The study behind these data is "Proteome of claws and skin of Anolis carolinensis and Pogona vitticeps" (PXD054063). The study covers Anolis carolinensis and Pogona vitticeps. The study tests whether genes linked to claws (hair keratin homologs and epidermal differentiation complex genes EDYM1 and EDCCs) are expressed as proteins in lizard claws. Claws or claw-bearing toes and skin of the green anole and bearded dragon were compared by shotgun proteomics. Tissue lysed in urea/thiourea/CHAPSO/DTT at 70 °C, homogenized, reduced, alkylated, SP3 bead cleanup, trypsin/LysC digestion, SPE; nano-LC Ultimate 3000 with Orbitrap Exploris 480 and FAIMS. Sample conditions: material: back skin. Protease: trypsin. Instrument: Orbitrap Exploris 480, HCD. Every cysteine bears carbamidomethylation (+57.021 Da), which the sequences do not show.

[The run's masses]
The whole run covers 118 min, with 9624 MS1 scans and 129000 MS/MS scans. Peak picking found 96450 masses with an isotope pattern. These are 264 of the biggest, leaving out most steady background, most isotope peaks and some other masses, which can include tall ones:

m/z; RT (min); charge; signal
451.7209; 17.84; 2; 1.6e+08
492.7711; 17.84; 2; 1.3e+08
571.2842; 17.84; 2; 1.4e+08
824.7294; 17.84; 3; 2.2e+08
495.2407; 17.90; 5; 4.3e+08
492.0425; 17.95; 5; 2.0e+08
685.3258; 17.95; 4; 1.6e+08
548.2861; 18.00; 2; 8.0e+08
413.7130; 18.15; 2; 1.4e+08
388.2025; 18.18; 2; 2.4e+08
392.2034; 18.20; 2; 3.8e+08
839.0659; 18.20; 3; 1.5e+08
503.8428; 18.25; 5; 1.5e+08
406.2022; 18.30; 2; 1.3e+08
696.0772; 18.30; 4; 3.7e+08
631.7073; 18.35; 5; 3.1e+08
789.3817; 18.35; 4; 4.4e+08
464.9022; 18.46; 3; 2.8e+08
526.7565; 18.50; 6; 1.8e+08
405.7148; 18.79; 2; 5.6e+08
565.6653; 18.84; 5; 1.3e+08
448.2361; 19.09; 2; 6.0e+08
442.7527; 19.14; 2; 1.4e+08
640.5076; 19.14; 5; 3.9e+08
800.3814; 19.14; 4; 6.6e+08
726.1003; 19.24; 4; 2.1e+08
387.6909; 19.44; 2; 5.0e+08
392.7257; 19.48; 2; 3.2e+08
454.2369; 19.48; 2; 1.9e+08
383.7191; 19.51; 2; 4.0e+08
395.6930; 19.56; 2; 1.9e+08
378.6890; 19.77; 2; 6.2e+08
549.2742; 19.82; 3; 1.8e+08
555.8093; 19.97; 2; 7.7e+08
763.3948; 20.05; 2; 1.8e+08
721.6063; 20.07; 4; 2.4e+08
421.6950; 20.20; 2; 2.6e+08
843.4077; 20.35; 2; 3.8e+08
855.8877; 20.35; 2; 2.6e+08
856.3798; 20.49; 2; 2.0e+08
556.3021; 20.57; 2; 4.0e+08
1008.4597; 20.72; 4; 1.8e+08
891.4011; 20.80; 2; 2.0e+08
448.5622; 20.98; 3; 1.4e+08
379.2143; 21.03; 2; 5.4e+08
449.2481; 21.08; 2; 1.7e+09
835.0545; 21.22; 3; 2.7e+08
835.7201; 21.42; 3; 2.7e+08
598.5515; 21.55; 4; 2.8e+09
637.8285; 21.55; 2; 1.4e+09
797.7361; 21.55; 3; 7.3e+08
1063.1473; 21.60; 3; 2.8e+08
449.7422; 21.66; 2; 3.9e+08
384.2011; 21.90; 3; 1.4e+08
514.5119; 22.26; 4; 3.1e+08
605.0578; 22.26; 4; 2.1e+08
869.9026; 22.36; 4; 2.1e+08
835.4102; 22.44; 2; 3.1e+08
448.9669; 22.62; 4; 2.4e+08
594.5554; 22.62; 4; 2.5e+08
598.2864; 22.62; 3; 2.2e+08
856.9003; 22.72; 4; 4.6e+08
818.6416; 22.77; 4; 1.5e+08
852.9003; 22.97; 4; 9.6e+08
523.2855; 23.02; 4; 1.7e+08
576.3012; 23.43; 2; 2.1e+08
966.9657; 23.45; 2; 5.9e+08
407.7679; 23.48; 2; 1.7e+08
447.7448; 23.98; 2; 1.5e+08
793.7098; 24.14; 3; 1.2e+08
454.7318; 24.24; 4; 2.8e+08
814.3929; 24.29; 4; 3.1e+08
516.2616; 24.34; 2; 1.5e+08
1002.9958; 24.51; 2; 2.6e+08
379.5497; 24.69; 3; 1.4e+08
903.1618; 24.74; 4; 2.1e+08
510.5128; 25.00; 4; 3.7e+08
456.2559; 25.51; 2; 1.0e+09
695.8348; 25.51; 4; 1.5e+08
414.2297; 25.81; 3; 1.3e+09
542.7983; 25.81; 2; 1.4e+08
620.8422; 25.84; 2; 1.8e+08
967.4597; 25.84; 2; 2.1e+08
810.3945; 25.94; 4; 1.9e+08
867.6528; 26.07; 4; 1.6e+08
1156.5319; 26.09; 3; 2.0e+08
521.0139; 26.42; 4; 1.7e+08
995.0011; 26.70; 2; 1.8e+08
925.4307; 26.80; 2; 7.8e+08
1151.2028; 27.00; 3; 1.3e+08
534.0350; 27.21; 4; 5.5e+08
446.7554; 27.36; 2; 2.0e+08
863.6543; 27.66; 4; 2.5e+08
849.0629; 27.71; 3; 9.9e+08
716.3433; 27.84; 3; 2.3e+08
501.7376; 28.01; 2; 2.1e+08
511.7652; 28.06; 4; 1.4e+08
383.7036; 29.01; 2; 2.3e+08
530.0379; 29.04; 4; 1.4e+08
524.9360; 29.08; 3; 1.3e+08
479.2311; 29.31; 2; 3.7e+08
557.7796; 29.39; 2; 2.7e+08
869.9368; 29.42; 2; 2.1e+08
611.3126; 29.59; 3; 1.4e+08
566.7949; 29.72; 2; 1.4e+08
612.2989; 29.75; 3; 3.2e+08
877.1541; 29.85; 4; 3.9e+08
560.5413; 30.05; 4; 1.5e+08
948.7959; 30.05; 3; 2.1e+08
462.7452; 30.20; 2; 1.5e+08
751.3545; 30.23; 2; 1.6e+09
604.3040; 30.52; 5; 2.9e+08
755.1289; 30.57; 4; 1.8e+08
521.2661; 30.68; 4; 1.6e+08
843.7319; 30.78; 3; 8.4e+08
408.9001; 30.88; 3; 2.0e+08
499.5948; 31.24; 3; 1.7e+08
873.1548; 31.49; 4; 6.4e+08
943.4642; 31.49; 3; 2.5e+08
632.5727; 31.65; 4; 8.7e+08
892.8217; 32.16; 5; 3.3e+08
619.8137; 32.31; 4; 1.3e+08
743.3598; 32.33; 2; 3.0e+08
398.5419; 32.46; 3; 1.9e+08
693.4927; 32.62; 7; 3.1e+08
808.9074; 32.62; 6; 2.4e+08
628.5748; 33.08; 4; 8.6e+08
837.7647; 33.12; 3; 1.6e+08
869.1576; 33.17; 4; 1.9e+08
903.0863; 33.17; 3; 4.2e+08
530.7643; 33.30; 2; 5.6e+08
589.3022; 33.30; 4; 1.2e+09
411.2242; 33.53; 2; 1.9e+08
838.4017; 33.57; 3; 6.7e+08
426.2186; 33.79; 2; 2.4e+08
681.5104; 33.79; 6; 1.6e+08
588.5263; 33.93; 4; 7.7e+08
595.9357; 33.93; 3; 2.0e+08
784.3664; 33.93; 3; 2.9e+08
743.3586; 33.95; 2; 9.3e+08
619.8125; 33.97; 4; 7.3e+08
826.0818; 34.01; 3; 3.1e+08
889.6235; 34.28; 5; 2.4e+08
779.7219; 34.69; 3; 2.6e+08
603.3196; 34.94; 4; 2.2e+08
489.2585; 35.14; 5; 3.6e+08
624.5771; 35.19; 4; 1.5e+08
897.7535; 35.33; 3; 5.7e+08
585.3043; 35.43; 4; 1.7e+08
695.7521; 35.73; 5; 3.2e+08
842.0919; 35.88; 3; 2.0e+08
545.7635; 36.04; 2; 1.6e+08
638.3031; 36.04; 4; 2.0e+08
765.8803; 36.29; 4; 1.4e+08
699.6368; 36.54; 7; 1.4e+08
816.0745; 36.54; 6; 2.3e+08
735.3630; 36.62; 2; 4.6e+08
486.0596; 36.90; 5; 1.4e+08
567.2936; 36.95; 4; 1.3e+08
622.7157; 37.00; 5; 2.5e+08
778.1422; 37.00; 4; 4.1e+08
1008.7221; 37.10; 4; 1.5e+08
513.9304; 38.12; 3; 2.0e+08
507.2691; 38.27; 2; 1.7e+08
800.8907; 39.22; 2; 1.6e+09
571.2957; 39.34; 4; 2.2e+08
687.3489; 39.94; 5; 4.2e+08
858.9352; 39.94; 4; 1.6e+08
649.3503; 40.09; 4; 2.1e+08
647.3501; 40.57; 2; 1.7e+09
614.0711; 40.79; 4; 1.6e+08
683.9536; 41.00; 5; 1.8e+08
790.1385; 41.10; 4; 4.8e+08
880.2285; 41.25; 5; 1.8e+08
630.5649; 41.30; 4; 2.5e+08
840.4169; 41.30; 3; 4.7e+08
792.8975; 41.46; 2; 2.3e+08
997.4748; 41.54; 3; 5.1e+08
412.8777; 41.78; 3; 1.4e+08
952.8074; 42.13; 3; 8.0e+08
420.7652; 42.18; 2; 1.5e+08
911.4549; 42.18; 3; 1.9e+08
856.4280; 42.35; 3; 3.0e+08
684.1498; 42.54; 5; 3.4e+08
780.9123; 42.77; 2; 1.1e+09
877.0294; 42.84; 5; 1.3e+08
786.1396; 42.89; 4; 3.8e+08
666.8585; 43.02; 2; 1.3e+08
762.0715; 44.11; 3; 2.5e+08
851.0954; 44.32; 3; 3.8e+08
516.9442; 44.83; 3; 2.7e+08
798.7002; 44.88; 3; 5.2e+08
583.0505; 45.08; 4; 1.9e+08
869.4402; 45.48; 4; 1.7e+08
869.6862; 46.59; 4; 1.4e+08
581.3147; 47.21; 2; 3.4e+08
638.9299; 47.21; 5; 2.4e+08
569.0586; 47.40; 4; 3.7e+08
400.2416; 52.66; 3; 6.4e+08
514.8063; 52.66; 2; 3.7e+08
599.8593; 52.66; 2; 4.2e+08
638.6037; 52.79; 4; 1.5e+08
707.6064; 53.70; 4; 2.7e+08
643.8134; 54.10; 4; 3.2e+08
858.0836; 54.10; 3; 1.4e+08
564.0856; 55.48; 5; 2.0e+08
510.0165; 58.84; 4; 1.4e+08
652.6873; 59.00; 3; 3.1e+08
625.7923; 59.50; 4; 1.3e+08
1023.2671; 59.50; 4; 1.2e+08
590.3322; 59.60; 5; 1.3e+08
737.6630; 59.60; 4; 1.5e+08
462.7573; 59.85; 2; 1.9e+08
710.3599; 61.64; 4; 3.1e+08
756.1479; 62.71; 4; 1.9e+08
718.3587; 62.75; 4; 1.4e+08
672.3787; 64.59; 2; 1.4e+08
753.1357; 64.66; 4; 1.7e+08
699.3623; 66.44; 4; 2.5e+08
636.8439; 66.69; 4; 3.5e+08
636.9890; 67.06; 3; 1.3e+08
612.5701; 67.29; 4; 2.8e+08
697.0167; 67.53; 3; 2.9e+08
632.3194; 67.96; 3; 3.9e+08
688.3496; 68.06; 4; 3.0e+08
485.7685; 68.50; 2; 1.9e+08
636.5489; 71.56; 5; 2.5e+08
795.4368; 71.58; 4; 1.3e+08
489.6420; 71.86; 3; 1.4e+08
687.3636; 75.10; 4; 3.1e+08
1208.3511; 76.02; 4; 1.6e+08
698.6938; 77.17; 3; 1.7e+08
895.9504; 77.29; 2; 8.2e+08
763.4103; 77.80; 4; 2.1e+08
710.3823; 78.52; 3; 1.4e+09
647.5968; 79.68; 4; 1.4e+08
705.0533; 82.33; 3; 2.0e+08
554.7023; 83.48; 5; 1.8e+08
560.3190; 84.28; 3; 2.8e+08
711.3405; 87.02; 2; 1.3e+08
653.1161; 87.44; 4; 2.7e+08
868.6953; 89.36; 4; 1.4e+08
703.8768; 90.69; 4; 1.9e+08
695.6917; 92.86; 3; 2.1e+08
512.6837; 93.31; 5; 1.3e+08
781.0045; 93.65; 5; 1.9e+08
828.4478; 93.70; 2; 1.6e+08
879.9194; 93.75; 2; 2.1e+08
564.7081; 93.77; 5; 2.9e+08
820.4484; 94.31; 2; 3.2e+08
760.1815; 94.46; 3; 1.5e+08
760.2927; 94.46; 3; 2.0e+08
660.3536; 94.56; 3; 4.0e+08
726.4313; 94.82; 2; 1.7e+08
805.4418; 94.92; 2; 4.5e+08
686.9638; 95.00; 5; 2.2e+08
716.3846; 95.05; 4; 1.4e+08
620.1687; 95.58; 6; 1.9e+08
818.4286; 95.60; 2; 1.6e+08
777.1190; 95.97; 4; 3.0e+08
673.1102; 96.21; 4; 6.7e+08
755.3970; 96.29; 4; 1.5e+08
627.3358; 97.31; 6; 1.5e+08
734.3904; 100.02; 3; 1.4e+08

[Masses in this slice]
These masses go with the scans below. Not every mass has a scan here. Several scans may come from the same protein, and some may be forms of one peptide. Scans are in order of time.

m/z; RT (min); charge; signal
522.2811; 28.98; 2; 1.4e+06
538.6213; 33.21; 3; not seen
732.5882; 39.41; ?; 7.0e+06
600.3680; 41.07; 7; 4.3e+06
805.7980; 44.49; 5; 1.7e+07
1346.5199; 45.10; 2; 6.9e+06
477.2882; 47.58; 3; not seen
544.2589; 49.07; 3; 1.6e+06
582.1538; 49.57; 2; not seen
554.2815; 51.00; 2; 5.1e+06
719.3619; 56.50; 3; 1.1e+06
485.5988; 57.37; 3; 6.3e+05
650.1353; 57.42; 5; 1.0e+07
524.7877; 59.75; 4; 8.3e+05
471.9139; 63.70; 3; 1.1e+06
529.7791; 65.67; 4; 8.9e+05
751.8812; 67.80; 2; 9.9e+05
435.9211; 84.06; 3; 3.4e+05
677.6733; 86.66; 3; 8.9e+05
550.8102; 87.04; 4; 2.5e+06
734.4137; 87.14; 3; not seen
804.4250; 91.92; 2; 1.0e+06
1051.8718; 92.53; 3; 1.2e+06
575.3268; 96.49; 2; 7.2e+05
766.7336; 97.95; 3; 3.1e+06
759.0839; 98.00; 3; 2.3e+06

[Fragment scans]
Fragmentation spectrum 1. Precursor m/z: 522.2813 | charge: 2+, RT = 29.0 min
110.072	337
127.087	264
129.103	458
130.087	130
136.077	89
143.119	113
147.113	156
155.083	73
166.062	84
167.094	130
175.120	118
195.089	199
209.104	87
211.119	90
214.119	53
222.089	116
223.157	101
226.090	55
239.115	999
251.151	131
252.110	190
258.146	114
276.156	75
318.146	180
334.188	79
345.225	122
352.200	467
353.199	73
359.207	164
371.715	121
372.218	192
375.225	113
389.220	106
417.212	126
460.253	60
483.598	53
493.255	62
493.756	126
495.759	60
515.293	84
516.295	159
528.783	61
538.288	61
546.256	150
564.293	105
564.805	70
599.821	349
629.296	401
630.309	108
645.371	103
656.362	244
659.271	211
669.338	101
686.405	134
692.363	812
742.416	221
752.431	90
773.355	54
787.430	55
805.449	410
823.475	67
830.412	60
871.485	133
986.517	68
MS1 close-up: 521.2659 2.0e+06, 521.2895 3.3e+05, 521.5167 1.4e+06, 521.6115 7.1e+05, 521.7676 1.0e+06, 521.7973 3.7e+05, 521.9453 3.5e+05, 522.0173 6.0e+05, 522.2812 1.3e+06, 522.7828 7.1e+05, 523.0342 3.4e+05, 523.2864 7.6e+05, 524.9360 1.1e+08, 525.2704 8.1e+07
Annotated peaks: 110.07: H immonium | 129.10: y1-H2O | 130.09: y1-NH3 | 136.08: Y immonium | 147.11: y1 | 211.12: a2 | 239.12: b2 | 258.15: y2-H2O | 276.16: y2 | 318.15: internal PGY | 334.19: b3-H2O | 352.20: b3 | 375.23: y3 | 417.21: internal PGYV | 538.29: y4 | 546.26: internal PGYVE | 669.34: b6 | 692.36: y6 | 805.45: y7
Suggested sequence: THLPGYVEK - 0.99

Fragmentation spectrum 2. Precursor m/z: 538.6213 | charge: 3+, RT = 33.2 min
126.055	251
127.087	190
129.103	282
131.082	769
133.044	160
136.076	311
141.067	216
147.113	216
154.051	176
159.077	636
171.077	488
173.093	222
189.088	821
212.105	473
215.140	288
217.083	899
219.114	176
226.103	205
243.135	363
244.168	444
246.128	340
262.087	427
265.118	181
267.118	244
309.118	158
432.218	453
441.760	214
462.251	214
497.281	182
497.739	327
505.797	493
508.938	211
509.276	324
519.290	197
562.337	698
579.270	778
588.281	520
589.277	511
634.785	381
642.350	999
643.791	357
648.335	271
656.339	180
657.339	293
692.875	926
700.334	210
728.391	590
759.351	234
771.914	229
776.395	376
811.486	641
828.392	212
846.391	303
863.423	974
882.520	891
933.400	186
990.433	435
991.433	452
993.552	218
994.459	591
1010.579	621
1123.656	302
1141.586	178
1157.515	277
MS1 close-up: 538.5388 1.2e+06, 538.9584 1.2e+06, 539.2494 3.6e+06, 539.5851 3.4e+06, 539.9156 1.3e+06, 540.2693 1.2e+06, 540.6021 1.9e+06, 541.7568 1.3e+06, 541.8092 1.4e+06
Annotated peaks: 129.10: y1-H2O | 131.08: a2 | 133.04: C(cam) immonium | 141.07: b2-H2O | 147.11: y1 | 159.08: b2 | 212.11: b3-H2O | 244.17: y2 | 441.76: y9²⁺ | 462.25: y13³⁺ | 497.28: y10-NH3²⁺ | 505.80: y10²⁺ | 562.34: y11²⁺ | 642.35: y12²⁺ | 692.88: y13²⁺ | 728.39: y14²⁺ | 771.91: y15²⁺ | 811.49: y8 | 882.52: y9 | 993.55: y10-NH3 | 1010.58: y10 | 1123.66: y11
Suggested sequence: ASATCIQAGGRIPSPK - 0.99

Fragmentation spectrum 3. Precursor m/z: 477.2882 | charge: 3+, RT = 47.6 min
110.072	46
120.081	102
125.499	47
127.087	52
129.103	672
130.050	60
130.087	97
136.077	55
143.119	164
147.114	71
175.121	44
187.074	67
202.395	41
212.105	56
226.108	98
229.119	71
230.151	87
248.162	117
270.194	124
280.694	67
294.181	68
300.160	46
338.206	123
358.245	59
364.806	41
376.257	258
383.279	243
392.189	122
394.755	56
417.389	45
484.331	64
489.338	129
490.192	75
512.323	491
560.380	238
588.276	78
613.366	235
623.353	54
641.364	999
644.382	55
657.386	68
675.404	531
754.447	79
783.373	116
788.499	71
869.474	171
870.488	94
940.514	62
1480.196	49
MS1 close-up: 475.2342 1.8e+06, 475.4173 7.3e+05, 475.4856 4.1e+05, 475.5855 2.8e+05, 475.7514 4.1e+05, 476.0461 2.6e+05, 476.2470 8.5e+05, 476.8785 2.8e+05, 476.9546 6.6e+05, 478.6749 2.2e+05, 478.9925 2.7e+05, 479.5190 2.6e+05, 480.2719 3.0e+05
Annotated peaks: 127.09: b2-NH3²⁺ | 129.10: y1-H2O | 130.09: y1-NH3 | 147.11: y1 | 187.07: internal DA | 229.12: internal LD | 230.15: y2-H2O | 248.16: y2 | 270.19: b2 | 280.69: y5²⁺ | 300.16: internal LDA | 338.21: y6²⁺ | 358.25: y3-H2O | 376.26: y3 | 383.28: b3 | 394.76: y7²⁺ | 484.33: a4 | 489.34: y4 | 512.32: b4 | 560.38: y5 | 613.37: a5 | 623.35: b5-H2O | 641.36: b5 | 675.40: y6 | 754.45: b6 | 788.50: y7 | 869.47: b7 | 940.51: b8
Suggested sequence: RILEELDAIKTK at M+1 - 0.98

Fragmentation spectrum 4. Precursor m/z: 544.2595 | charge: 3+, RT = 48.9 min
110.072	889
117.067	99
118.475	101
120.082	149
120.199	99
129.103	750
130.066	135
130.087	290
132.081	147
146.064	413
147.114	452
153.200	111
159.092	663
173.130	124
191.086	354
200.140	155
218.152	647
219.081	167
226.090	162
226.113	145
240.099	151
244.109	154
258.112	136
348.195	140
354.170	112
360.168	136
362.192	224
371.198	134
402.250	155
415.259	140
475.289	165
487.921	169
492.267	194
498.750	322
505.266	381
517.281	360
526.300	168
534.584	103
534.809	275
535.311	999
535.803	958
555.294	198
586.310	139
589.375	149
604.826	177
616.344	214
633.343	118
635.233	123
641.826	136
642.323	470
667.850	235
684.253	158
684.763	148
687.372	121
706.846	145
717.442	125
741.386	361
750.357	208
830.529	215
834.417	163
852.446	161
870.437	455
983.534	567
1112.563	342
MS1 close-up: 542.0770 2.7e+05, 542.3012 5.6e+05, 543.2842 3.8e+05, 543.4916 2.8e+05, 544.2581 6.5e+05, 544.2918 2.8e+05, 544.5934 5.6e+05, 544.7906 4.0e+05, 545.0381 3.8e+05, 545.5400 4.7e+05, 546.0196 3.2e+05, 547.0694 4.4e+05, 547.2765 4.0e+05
Annotated peaks: 110.07: H immonium | 129.10: y1-H2O | 130.09: y1-NH3 | 147.11: y1 | 159.09: W immonium | 191.09: a2 | 200.14: y2-H2O | 218.15: y2 | 219.08: b2 | 244.11: internal GW | 362.19: y7-H2O²⁺ | 371.20: y7²⁺ | 492.27: y9²⁺ | 505.27: y5 | 642.32: y6 | 706.85: y13²⁺ | 741.39: y7 | 750.36: y14²⁺ | 870.44: y8 | 983.53: y9 | 1112.56: y10
Suggested sequence: MSGGWELEVHGTEAK - 0.99

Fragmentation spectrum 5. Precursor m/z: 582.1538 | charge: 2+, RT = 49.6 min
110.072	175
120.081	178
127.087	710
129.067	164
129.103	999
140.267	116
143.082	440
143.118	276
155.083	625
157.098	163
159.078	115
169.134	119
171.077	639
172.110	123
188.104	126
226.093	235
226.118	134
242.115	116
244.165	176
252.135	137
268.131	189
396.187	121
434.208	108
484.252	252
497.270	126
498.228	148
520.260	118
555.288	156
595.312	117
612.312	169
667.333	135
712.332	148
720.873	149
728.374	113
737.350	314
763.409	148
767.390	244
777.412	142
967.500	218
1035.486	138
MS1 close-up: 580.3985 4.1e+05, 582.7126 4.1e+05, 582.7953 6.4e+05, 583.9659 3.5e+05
Annotated peaks: -
Suggested sequence: not identified

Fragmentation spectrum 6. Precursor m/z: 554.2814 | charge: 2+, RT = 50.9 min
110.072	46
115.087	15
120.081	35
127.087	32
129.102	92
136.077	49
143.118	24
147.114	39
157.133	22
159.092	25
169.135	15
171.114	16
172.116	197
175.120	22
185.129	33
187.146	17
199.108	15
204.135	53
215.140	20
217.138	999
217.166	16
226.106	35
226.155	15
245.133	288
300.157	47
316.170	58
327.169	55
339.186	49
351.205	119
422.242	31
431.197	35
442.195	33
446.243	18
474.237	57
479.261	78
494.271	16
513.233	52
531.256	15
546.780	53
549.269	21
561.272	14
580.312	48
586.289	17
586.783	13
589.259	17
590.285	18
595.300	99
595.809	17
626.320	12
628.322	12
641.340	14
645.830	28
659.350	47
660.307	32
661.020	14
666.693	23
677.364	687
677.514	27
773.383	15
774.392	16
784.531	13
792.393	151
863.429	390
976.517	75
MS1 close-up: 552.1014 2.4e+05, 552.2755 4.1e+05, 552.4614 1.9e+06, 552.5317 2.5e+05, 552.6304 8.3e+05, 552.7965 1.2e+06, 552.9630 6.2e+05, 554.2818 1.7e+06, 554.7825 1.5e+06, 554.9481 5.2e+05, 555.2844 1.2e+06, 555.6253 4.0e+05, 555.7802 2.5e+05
Annotated peaks: 120.08: F immonium | 129.10: y1-H2O | 147.11: y1 | 157.13: internal LA-CO | 171.11: internal PT-CO | 185.13: internal LA | 199.11: internal PT | 204.14: y2 | 217.14: a2 | 245.13: b2 | 300.16: internal LAD | 316.17: b3 | 327.17: internal PTGA | 339.19: y7²⁺ | 351.21: y3 | 422.24: y4 | 431.20: b4 | 474.24: internal PTGAF | 479.26: y5 | 531.26: internal PTGAFG | 580.31: y6 | 659.35: y7-H2O | 677.36: y7 | 792.39: y8 | 863.43: y9 | 976.52: y10
Suggested sequence: MLADPTGAFGK - 0.99

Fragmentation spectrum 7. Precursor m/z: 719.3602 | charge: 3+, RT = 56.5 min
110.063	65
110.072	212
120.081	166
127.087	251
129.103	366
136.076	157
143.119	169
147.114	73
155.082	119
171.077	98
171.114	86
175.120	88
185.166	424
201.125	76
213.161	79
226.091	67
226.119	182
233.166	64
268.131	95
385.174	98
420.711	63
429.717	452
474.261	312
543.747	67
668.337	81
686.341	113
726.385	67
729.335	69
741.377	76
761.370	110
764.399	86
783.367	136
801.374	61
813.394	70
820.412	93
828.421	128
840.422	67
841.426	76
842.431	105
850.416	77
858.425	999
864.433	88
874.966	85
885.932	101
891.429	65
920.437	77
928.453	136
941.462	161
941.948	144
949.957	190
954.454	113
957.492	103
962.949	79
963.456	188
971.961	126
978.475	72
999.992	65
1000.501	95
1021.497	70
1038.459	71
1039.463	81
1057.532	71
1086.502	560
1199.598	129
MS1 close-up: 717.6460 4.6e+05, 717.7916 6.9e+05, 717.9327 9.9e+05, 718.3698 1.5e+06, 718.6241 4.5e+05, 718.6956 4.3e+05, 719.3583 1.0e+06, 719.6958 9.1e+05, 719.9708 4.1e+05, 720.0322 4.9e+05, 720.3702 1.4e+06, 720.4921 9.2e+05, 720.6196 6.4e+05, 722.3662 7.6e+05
Annotated peaks: 129.10: y1-H2O | 147.11: y1 | 385.17: internal PGTE | 420.71: y8-H2O²⁺ | 429.72: y8²⁺ | 474.26: y4 | 543.75: b10²⁺ | 668.34: b6-H2O | 686.34: b6 | 761.37: y7 | 783.37: b7-H2O | 801.37: b7 | 840.42: y8-H2O | 858.43: y8 | 954.45: b9-NH3 | 957.49: y9 | 1086.50: b10 | 1199.60: b11
Suggested sequence: EEVKAEDLGDIVPGTEPETK - 0.90

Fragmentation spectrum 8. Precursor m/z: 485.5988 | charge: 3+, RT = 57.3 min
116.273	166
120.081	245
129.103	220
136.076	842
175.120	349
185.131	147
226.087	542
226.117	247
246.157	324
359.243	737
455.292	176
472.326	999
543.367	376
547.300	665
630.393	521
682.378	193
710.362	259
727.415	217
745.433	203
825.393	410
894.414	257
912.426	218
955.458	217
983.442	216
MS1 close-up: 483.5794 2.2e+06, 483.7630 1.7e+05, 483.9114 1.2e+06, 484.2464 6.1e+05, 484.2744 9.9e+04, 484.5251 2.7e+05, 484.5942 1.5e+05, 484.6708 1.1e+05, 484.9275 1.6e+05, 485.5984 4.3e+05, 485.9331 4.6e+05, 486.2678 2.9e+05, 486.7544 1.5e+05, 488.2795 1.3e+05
Annotated peaks: 136.08: Y immonium | 175.12: y1 | 185.13: internal AL | 246.16: y2 | 359.24: y3 | 455.29: y4-NH3 | 472.33: y4 | 543.37: y5 | 547.30: b4 | 630.39: y6 | 710.36: b5 | 727.42: y7-H2O | 745.43: y7 | 825.39: b6 | 894.41: b7-H2O | 912.43: b7 | 983.44: b8
Suggested sequence: YRINYDSALLAR - 0.99

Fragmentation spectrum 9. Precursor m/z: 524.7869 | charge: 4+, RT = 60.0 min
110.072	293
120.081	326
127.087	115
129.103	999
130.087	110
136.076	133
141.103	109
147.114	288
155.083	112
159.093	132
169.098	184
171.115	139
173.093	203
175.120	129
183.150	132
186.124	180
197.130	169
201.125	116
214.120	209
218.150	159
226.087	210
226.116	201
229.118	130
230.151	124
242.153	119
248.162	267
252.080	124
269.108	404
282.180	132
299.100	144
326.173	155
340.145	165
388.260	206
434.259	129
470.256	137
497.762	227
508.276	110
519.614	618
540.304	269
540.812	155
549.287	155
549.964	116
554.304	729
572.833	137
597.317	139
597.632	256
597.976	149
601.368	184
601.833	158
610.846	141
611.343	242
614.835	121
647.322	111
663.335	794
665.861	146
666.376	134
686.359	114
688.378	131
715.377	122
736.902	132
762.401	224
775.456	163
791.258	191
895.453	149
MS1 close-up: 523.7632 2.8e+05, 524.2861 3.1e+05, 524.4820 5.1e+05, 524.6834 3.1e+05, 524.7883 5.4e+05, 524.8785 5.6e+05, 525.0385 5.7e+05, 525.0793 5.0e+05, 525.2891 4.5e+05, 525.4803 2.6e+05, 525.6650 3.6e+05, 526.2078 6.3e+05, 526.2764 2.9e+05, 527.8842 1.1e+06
Annotated peaks: 110.07: H immonium | 129.10: y1-H2O | 130.09: y1-NH3 | 147.11: y1 | 230.15: y2-H2O | 248.16: y2 | 269.11: b2 | 282.18: internal LPA | 340.15: b3 | 434.26: y4 | 470.26: b9²⁺ | 549.29: y5 | 554.30: b11²⁺ | 601.83: b12-H2O²⁺ | 610.85: b12²⁺ | 663.34: y6 | 762.40: y7
Suggested sequence: MHASGTLKLPAINVNDSVTK - 0.99

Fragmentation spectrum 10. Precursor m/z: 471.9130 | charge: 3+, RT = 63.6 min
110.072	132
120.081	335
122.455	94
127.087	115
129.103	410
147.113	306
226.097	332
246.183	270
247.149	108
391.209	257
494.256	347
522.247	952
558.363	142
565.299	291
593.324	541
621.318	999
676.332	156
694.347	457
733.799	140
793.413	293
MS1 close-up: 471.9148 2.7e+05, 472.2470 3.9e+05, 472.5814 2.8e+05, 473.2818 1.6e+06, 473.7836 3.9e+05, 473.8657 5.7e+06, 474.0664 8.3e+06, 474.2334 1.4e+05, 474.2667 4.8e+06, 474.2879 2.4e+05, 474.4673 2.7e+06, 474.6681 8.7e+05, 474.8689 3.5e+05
Annotated peaks: 120.08: F immonium | 129.10: y1-H2O | 147.11: y1 | 246.18: y2 | 391.21: b3 | 494.26: a4 | 522.25: b4 | 565.30: y5 | 593.32: a5 | 621.32: b5 | 676.33: y6-H2O | 694.35: y6 | 793.41: y7
Suggested sequence: RFSMVVEDGFVK - 0.99

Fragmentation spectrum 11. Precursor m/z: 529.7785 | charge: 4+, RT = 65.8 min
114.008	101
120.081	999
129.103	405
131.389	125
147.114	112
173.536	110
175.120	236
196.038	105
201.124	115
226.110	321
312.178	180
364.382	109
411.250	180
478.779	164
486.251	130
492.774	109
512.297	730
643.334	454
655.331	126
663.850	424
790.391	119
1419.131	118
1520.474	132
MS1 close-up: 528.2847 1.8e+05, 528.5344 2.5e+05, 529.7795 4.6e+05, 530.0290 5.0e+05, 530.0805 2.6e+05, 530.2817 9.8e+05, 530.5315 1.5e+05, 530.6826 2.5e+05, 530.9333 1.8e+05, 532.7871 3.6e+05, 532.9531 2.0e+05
Annotated peaks: 120.08: F immonium | 175.12: y1 | 201.12: internal TV | 312.18: y2 | 411.25: y3 | 486.25: b4 | 492.77: b9²⁺ | 512.30: y4 | 643.33: y5 | 655.33: b12-NH3²⁺ | 663.85: b12²⁺ | 790.39: y6
Suggested sequence: KVEEKVDGVINDFMTVHR - 0.90

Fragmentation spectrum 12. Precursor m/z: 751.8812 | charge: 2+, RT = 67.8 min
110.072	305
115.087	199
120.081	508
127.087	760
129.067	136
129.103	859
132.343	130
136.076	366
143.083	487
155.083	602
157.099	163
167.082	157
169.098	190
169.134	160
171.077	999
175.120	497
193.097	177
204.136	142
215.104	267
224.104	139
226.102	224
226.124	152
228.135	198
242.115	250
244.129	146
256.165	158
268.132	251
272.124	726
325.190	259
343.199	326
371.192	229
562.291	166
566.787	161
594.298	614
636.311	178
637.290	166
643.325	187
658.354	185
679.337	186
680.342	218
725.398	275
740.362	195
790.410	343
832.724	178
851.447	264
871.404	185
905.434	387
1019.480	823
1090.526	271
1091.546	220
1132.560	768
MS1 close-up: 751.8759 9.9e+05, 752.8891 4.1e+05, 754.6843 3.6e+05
Annotated peaks: 110.07: H immonium | 120.08: F immonium | 175.12: y1 | 215.10: b2 | 244.13: a3 | 272.12: b3 | 343.20: a4 | 371.19: b4 | 566.79: y9²⁺ | 636.31: y11-NH3²⁺ | 643.33: y5 | 790.41: y6 | 905.43: y7 | 1019.48: y8 | 1132.56: y9
Suggested sequence: VDGVINDFMTVHR - 0.99

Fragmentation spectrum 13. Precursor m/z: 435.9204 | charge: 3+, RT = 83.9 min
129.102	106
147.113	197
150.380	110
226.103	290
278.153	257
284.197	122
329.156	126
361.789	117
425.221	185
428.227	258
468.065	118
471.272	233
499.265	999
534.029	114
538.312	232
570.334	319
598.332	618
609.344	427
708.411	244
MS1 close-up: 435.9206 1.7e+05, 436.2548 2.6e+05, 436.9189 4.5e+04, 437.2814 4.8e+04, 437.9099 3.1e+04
Annotated peaks: 129.10: y1-H2O | 147.11: y1 | 278.15: y2 | 284.20: internal VAL | 329.16: b3 | 425.22: y3 | 428.23: b4 | 499.27: b5 | 538.31: y4 | 570.33: a6 | 598.33: b6 | 609.34: y5 | 708.41: y6
Suggested sequence: RDGVAVVALFMK - 0.99

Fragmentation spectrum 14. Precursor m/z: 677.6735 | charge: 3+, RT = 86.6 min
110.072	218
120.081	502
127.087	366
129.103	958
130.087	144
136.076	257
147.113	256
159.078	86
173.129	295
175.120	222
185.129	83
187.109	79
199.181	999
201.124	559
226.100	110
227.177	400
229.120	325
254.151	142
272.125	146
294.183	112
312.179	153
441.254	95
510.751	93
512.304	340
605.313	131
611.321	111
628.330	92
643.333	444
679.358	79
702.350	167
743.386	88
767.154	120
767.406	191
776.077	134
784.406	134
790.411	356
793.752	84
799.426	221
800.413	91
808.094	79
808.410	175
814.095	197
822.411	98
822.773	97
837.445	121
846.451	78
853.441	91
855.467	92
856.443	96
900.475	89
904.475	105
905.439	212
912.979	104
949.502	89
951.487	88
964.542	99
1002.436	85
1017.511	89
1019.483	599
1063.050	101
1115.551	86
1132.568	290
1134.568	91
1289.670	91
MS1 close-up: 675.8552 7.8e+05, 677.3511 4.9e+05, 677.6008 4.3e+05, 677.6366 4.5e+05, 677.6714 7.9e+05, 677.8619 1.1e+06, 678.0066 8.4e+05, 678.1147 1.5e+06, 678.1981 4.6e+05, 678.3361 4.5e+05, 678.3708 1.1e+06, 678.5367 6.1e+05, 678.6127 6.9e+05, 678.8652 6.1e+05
Compared with scan 11, this peptide measures about 85.09 Da lighter. Shared peaks include that scan's y1, y2, y4 and y5.
Annotated peaks: 110.07: H immonium | 120.08: F immonium | 175.12: y1 | 201.12: a2 | 229.12: b2 | 272.13: internal VDG | 312.18: y2 | 512.30: y4 | 611.32: b5-NH3 | 628.33: b5 | 643.33: y5 | 702.35: y12²⁺ | 790.41: y6 | 837.45: y14²⁺ | 905.44: y7 | 1002.44: y8-NH3 | 1019.48: y8 | 1115.55: y9-NH3 | 1132.57: y9
Suggested sequence: VEEK[+43.0058]VDGVINDFMTVHR - 0.85; [+43.0058]-VEEKVDGVINDFMTVHR - 0.05
Same sequence; the site is what is uncertain.

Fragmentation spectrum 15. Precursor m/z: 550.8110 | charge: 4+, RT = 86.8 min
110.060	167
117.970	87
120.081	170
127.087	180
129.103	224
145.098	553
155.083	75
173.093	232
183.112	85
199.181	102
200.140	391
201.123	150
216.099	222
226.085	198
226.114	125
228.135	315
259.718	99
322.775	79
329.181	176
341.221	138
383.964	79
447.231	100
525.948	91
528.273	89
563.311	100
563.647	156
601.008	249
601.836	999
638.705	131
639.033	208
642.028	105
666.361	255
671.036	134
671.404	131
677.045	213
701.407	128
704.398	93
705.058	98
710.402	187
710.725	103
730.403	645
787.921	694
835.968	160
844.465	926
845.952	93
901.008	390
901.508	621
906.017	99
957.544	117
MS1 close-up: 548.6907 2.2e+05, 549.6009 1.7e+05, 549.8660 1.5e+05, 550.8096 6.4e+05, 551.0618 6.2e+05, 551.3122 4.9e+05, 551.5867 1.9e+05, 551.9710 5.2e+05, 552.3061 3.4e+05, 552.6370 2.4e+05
Annotated peaks: 120.08: F immonium | 145.10: a2 | 155.08: b2-H2O | 173.09: b2 | 200.14: internal NL-CO | 216.10: internal TN | 228.14: internal NL | 329.18: internal TNL | 341.22: internal NLL | 447.23: y4 | 563.31: y14³⁺ | 563.65: y14³⁺+i | 601.01: y15³⁺ | 601.84: y10²⁺ | 638.71: y16³⁺ | 639.03: y16³⁺+i | 666.36: y11²⁺ | 710.40: y18³⁺ | 730.40: y12²⁺ | 787.92: y13²⁺ | 844.47: y14²⁺ | 901.01: y15²⁺ | 901.51: y15²⁺+i | 906.02: b16²⁺ | 957.54: y16²⁺
Suggested sequence: ATNLLLDKEPLRELFGTNR - 0.99

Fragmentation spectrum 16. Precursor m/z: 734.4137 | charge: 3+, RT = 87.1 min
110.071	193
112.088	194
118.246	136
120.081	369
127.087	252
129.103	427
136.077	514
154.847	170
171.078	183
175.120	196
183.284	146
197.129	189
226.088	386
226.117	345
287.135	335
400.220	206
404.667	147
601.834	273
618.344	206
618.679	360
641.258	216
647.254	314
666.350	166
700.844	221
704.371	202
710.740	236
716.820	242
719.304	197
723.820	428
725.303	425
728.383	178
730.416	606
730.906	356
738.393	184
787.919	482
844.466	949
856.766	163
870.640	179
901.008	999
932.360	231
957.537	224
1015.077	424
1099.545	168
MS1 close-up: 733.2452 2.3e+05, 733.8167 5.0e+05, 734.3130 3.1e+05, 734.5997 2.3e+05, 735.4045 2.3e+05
Annotated peaks: 112.09: R-NH3 immonium | 120.08: F immonium | 175.12: y1 | 287.14: b3 | 400.22: b4 | 601.83: y10²⁺ | 666.35: y11²⁺ | 730.42: y12²⁺ | 787.92: y13²⁺ | 844.47: y14²⁺ | 901.01: y15²⁺ | 957.54: y16²⁺
Suggested sequence: ATNLLLDKEPLRELFGTNR at M+1 - 0.90

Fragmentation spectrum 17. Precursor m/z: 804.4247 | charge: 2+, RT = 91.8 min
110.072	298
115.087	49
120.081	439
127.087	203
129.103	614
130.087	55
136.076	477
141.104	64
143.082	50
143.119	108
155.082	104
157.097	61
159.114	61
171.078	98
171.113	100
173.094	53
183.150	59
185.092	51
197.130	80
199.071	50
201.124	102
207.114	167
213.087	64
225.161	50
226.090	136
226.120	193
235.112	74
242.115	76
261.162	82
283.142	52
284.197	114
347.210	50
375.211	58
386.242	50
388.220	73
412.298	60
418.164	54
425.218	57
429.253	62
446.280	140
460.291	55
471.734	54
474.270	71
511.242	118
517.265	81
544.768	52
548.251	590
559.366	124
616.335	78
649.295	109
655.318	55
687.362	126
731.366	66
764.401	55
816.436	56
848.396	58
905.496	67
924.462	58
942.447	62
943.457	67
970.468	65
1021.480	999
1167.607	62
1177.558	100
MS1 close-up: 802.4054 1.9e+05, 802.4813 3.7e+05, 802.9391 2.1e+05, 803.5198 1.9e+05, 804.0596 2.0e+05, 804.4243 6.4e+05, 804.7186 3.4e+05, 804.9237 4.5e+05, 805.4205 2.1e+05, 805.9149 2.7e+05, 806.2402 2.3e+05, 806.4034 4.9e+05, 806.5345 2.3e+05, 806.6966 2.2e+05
Annotated peaks: 120.08: F immonium | 129.10: y1-H2O | 130.09: y1-NH3 | 143.12: a2 | 171.11: b2 | 226.12: internal PGA | 284.20: b3 | 511.24: y10²⁺ | 548.25: y5 | 649.30: y6 | 1021.48: y10 | 1177.56: y12
Suggested sequence: GILFGVPGAFTPGCSK - 0.90

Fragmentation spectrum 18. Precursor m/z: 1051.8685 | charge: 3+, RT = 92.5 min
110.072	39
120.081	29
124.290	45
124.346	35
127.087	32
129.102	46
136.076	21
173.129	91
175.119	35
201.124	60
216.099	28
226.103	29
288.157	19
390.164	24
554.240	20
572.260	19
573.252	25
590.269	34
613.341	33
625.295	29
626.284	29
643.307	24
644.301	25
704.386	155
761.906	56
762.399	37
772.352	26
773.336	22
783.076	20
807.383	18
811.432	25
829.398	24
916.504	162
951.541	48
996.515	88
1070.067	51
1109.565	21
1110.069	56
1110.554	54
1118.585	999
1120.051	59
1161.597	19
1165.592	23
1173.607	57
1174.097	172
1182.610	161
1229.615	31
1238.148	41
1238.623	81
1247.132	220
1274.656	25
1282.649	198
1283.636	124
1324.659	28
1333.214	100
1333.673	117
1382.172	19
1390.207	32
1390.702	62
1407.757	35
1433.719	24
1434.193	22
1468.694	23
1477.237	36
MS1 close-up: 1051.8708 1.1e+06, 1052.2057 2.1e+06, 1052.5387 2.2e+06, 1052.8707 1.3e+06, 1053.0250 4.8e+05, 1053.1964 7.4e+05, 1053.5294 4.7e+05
Annotated peaks: 120.08: F immonium | 173.13: a2 | 175.12: y1 | 201.12: b2 | 216.10: internal NT | 288.16: b3 | 390.16: internal SSNT | 572.26: b6-H2O | 573.25: b6-NH3 | 590.27: b6 | 613.34: y5 | 643.31: b7-H2O | 644.30: b7-NH3 | 704.39: y11²⁺ | 761.91: y12²⁺ | 772.35: b8-H2O | 773.34: b8-NH3 | 811.43: y13²⁺ | 916.50: y15²⁺ | 951.54: y8 | 996.52: y16²⁺ | 1070.07: y17²⁺ | 1109.57: y18-H2O²⁺ | 1110.07: y18-NH3²⁺ | 1118.59: y18²⁺ | 1173.61: y19-H2O²⁺ | 1174.10: y19-NH3²⁺ | 1182.61: y19²⁺ | 1238.62: y20-NH3²⁺ | 1247.13: y20²⁺ | 1282.65: y21²⁺ | 1324.66: y22-NH3²⁺ | 1390.21: y23²⁺ | 1390.70: y23²⁺+i | 1407.76: y11 | 1433.72: y24²⁺ | 1468.69: y25-NH3²⁺ | 1477.24: y25²⁺
Suggested sequence: SLSSNTAEQPFCPLVDNWRPLQPLNNR - 0.90

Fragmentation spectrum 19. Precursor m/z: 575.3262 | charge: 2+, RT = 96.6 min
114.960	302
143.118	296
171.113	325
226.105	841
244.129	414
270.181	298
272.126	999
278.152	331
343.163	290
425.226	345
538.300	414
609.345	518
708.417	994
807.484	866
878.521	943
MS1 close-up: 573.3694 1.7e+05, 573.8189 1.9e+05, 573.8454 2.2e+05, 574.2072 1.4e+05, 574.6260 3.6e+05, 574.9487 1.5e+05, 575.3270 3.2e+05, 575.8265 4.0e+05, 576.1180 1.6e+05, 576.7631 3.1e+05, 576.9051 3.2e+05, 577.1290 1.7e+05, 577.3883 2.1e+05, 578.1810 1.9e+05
Relative to scan 13, this peptide measures about 156.10 Da lighter. Recurring here: scan 13's y2, y3, y5 and y6. Shifted by that mass: that scan's b4 to 272.13 (b3 here), b5 to 343.16 (b4 here).
Annotated peaks: 143.12: internal VA-CO | 171.11: internal VA | 244.13: a3 | 270.18: internal VAV | 272.13: b3 | 278.15: y2 | 343.16: b4 | 425.23: y3 | 609.35: y5 | 708.42: y6 | 807.48: y7 | 878.52: y8
Suggested sequence: DGVAVVALFMK - 0.99

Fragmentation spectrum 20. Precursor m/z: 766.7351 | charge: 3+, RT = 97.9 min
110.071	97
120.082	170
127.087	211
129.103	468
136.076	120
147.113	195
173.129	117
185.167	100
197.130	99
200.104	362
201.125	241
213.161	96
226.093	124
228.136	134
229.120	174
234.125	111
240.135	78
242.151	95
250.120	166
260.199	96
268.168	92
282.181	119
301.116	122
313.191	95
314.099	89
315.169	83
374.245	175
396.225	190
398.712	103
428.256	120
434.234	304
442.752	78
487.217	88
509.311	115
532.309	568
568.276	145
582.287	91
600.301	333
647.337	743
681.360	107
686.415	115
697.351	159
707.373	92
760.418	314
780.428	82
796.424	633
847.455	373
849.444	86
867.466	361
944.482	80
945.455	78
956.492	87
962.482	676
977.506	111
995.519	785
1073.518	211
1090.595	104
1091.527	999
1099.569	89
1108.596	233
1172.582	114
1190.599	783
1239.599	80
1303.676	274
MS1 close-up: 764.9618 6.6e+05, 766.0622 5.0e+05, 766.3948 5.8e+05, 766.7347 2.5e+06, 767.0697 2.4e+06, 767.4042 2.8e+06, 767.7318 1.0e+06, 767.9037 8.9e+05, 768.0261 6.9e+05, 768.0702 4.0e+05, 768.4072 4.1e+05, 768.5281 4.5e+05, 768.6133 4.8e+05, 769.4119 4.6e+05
Annotated peaks: 129.10: y1-H2O | 147.11: y1 | 173.13: a2 | 185.17: internal IV-CO | 197.13: internal PV | 200.10: internal AQ | 201.13: b2 | 213.16: internal IV | 228.14: internal VQ | 229.12: internal VE | 242.15: internal QI | 260.20: y2 | 268.17: internal PVA | 282.18: b3-H2O | 301.12: internal QGD | 313.19: internal AQI | 315.17: y6-H2O²⁺ | 374.25: y3 | 396.23: internal PVAQ | 428.26: b4 | 509.31: internal PVAQI | 532.31: y5 | 582.29: b6-H2O | 600.30: b6 | 647.34: y6 | 697.35: b7 | 707.37: y13-H2O²⁺ | 760.42: y7 | 796.42: b8 | 847.46: y8 | 849.44: b9-H2O | 867.47: b9 | 944.48: y9-H2O | 945.46: y9-NH3 | 962.48: y9 | 977.51: b10-H2O | 995.52: b10 | 1073.52: y10-H2O | 1090.60: b11-H2O | 1091.53: y10 | 1108.60: b11 | 1172.58: y11-H2O | 1190.60: y11 | 1303.68: y12
Suggested sequence: ISVQGDPVAQIVEDSIDGTNLK - 0.99

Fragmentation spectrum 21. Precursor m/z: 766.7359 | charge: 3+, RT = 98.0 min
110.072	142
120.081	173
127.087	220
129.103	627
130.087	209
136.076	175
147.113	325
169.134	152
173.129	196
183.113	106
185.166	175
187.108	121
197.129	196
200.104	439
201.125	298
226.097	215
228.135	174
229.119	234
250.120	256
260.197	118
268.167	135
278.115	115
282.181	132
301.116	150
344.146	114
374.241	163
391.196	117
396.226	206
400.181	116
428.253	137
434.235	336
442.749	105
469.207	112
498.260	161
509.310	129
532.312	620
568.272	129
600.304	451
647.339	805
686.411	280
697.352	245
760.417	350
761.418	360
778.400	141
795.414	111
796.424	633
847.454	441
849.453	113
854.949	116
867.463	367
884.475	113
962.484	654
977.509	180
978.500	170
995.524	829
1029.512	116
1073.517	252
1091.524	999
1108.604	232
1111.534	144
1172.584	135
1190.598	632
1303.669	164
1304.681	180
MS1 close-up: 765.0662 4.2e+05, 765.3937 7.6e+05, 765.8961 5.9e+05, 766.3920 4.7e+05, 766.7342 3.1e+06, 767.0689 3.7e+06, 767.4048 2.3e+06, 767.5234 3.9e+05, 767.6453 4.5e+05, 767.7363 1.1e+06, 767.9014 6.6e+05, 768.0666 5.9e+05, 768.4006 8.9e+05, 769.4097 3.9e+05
Same precursor as scan 20 and at about the same time. Shared peaks include scan 20's y5, y6, y7, y8, y9, y10, y11 and y12.
Annotated peaks: 129.10: y1-H2O | 130.09: y1-NH3 | 147.11: y1 | 169.13: internal PV-CO | 173.13: a2 | 183.11: b2-H2O | 187.11: internal SV | 197.13: internal PV | 200.10: internal AQ | 201.13: b2 | 228.14: internal VQ | 229.12: internal VE | 260.20: y2 | 268.17: internal PVA | 282.18: b3-H2O | 301.12: internal QGD | 344.15: internal VED | 374.24: y3 | 396.23: internal PVAQ | 400.18: internal VQGD | 428.25: b4 | 509.31: internal PVAQI | 532.31: y5 | 600.30: b6 | 647.34: y6 | 697.35: b7 | 760.42: y7 | 796.42: b8 | 847.45: y8 | 849.45: b9-H2O | 867.46: b9 | 962.48: y9 | 977.51: b10-H2O | 978.50: b10-NH3 | 995.52: b10 | 1073.52: y10-H2O | 1091.52: y10 | 1108.60: b11 | 1172.58: y11-H2O | 1190.60: y11 | 1303.67: y12 | 1304.68: y12+i
Suggested sequence: ISVQGDPVAQIVEDSIDGTNLK - 0.99

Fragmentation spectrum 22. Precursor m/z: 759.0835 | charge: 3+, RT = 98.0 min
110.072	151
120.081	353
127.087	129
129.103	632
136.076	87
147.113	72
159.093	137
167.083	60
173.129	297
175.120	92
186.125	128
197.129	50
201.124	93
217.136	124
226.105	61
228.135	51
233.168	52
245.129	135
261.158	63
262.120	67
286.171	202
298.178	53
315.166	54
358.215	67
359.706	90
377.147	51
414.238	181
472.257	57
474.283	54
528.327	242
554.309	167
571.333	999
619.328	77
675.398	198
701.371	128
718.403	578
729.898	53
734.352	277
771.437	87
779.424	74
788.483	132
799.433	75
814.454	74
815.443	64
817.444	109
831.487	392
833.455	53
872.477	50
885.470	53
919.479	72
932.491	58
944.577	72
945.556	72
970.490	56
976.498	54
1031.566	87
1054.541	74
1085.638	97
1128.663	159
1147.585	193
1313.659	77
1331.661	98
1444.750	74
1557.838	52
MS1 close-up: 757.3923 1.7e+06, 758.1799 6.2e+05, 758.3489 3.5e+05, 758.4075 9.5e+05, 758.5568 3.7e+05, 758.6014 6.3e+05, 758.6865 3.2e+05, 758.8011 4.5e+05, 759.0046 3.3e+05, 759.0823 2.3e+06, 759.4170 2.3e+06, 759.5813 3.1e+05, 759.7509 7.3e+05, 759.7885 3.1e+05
Annotated peaks: 120.08: F immonium | 173.13: internal SI-CO | 175.12: y1 | 186.13: b2 | 197.13: internal VP | 201.12: internal SI | 217.14: internal PF-CO | 228.14: internal LN | 245.13: internal PF | 262.12: internal NF | 286.17: y4²⁺ | 298.18: internal PSI | 315.17: b3 | 358.22: internal PFL | 359.71: y5²⁺ | 377.15: internal NFD | 414.24: b4 | 472.26: internal PFLN | 474.28: y3 | 554.31: y4-NH3 | 571.33: y4 | 619.33: internal PFLNF | 701.37: y5-NH3 | 718.40: y5 | 734.35: internal PFLNFD | 771.44: b7 | 779.42: b14²⁺ | 814.45: y6-NH3 | 831.49: y6 | 944.58: y7 | 1128.66: y9 | 1147.59: b10 | 1313.66: b12-H2O | 1331.66: b12 | 1444.75: b13 | 1557.84: b14
Suggested sequence: GKEVPFLNFDPSILFPQK[+43.0058]R - 0.90

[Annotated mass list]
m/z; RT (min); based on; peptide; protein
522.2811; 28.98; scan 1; THLPGYVEK; PRDX5
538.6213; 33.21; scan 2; ASATCIQAGGRIPSPK; Phospholipase A2 inhibitor alpha-like protein (A0A6J0UB20)
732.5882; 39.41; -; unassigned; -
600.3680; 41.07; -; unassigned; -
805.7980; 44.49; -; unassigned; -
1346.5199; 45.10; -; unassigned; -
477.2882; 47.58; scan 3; RILEELDAIKTK at M+1; Carbonic anhydrase (A0A6J0UZP5)
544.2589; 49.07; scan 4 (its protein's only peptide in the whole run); MSGGWELEVHGTEAK; C1QBP (rests on one peptide)
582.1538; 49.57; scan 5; unassigned; -
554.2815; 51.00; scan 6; MLADPTGAFGK; PRDX5
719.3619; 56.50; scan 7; EEVKAEDLGDIVPGTEPETK; Complement C3 (A0ABM5FQH8)
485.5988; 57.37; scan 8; YRINYDSALLAR; Complement C3 (A0ABM5FQH8)
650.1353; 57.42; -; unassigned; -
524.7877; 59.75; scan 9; MHASGTLKLPAINVNDSVTK; AHCY
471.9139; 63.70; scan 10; RFSMVVEDGFVK; PRDX5
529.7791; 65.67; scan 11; KVEEKVDGVINDFMTVHR; Phospholipase A2 inhibitor alpha-like protein (A0A6J0UB20)
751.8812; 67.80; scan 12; VDGVINDFMTVHR; Phospholipase A2 inhibitor alpha-like protein (A0A6J0UB20)
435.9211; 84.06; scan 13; RDGVAVVALFMK; Carbonic anhydrase (A0A6J0UZP5)
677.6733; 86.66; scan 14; VEEK[+43.0058]VDGVINDFMTVHR (site uncertain); Phospholipase A2 inhibitor alpha-like protein (A0A6J0UB20)
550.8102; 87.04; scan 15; ATNLLLDKEPLRELFGTNR; PRDX5
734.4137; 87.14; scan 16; ATNLLLDKEPLRELFGTNR at M+1; PRDX5
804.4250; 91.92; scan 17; GILFGVPGAFTPGCSK; PRDX5
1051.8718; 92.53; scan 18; SLSSNTAEQPFCPLVDNWRPLQPLNNR; Carbonic anhydrase (A0A6J0UZP5)
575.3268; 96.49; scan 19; DGVAVVALFMK; Carbonic anhydrase (A0A6J0UZP5)
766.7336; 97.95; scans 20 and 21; ISVQGDPVAQIVEDSIDGTNLK; Complement C3 (A0ABM5FQH8)
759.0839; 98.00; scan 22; GKEVPFLNFDPSILFPQK[+43.0058]R; Carbonic anhydrase (A0A6J0UZP5)

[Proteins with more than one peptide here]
- Scans 1, 6, 10, 15, 16 and 17: 5 peptides of Peroxiredoxin-5 (PRDX5, A0A6J0UH51). These scans cover residues 78-102, 140-169 and 172-183 of its 206 residues.
- Scans 2, 11, 12 and 14: 4 peptides of Phospholipase A2 inhibitor alpha-like protein (LOC110083680, A0A6J0UB20). These scans cover residues 37-54 and 78-93 of its 167 residues.
- Scans 3, 13, 18, 19 and 22: 5 peptides of Carbonic anhydrase (LOC110086874, A0A6J0UZP5). These scans cover residues 138-149, 160-190 and 229-255 of its 262 residues.
- Scans 7, 8, 20 and 21: 3 peptides of Complement C3 (C3, A0ABM5FQH8). These scans cover residues 951-992 and 1298-1309 of its 1654 residues.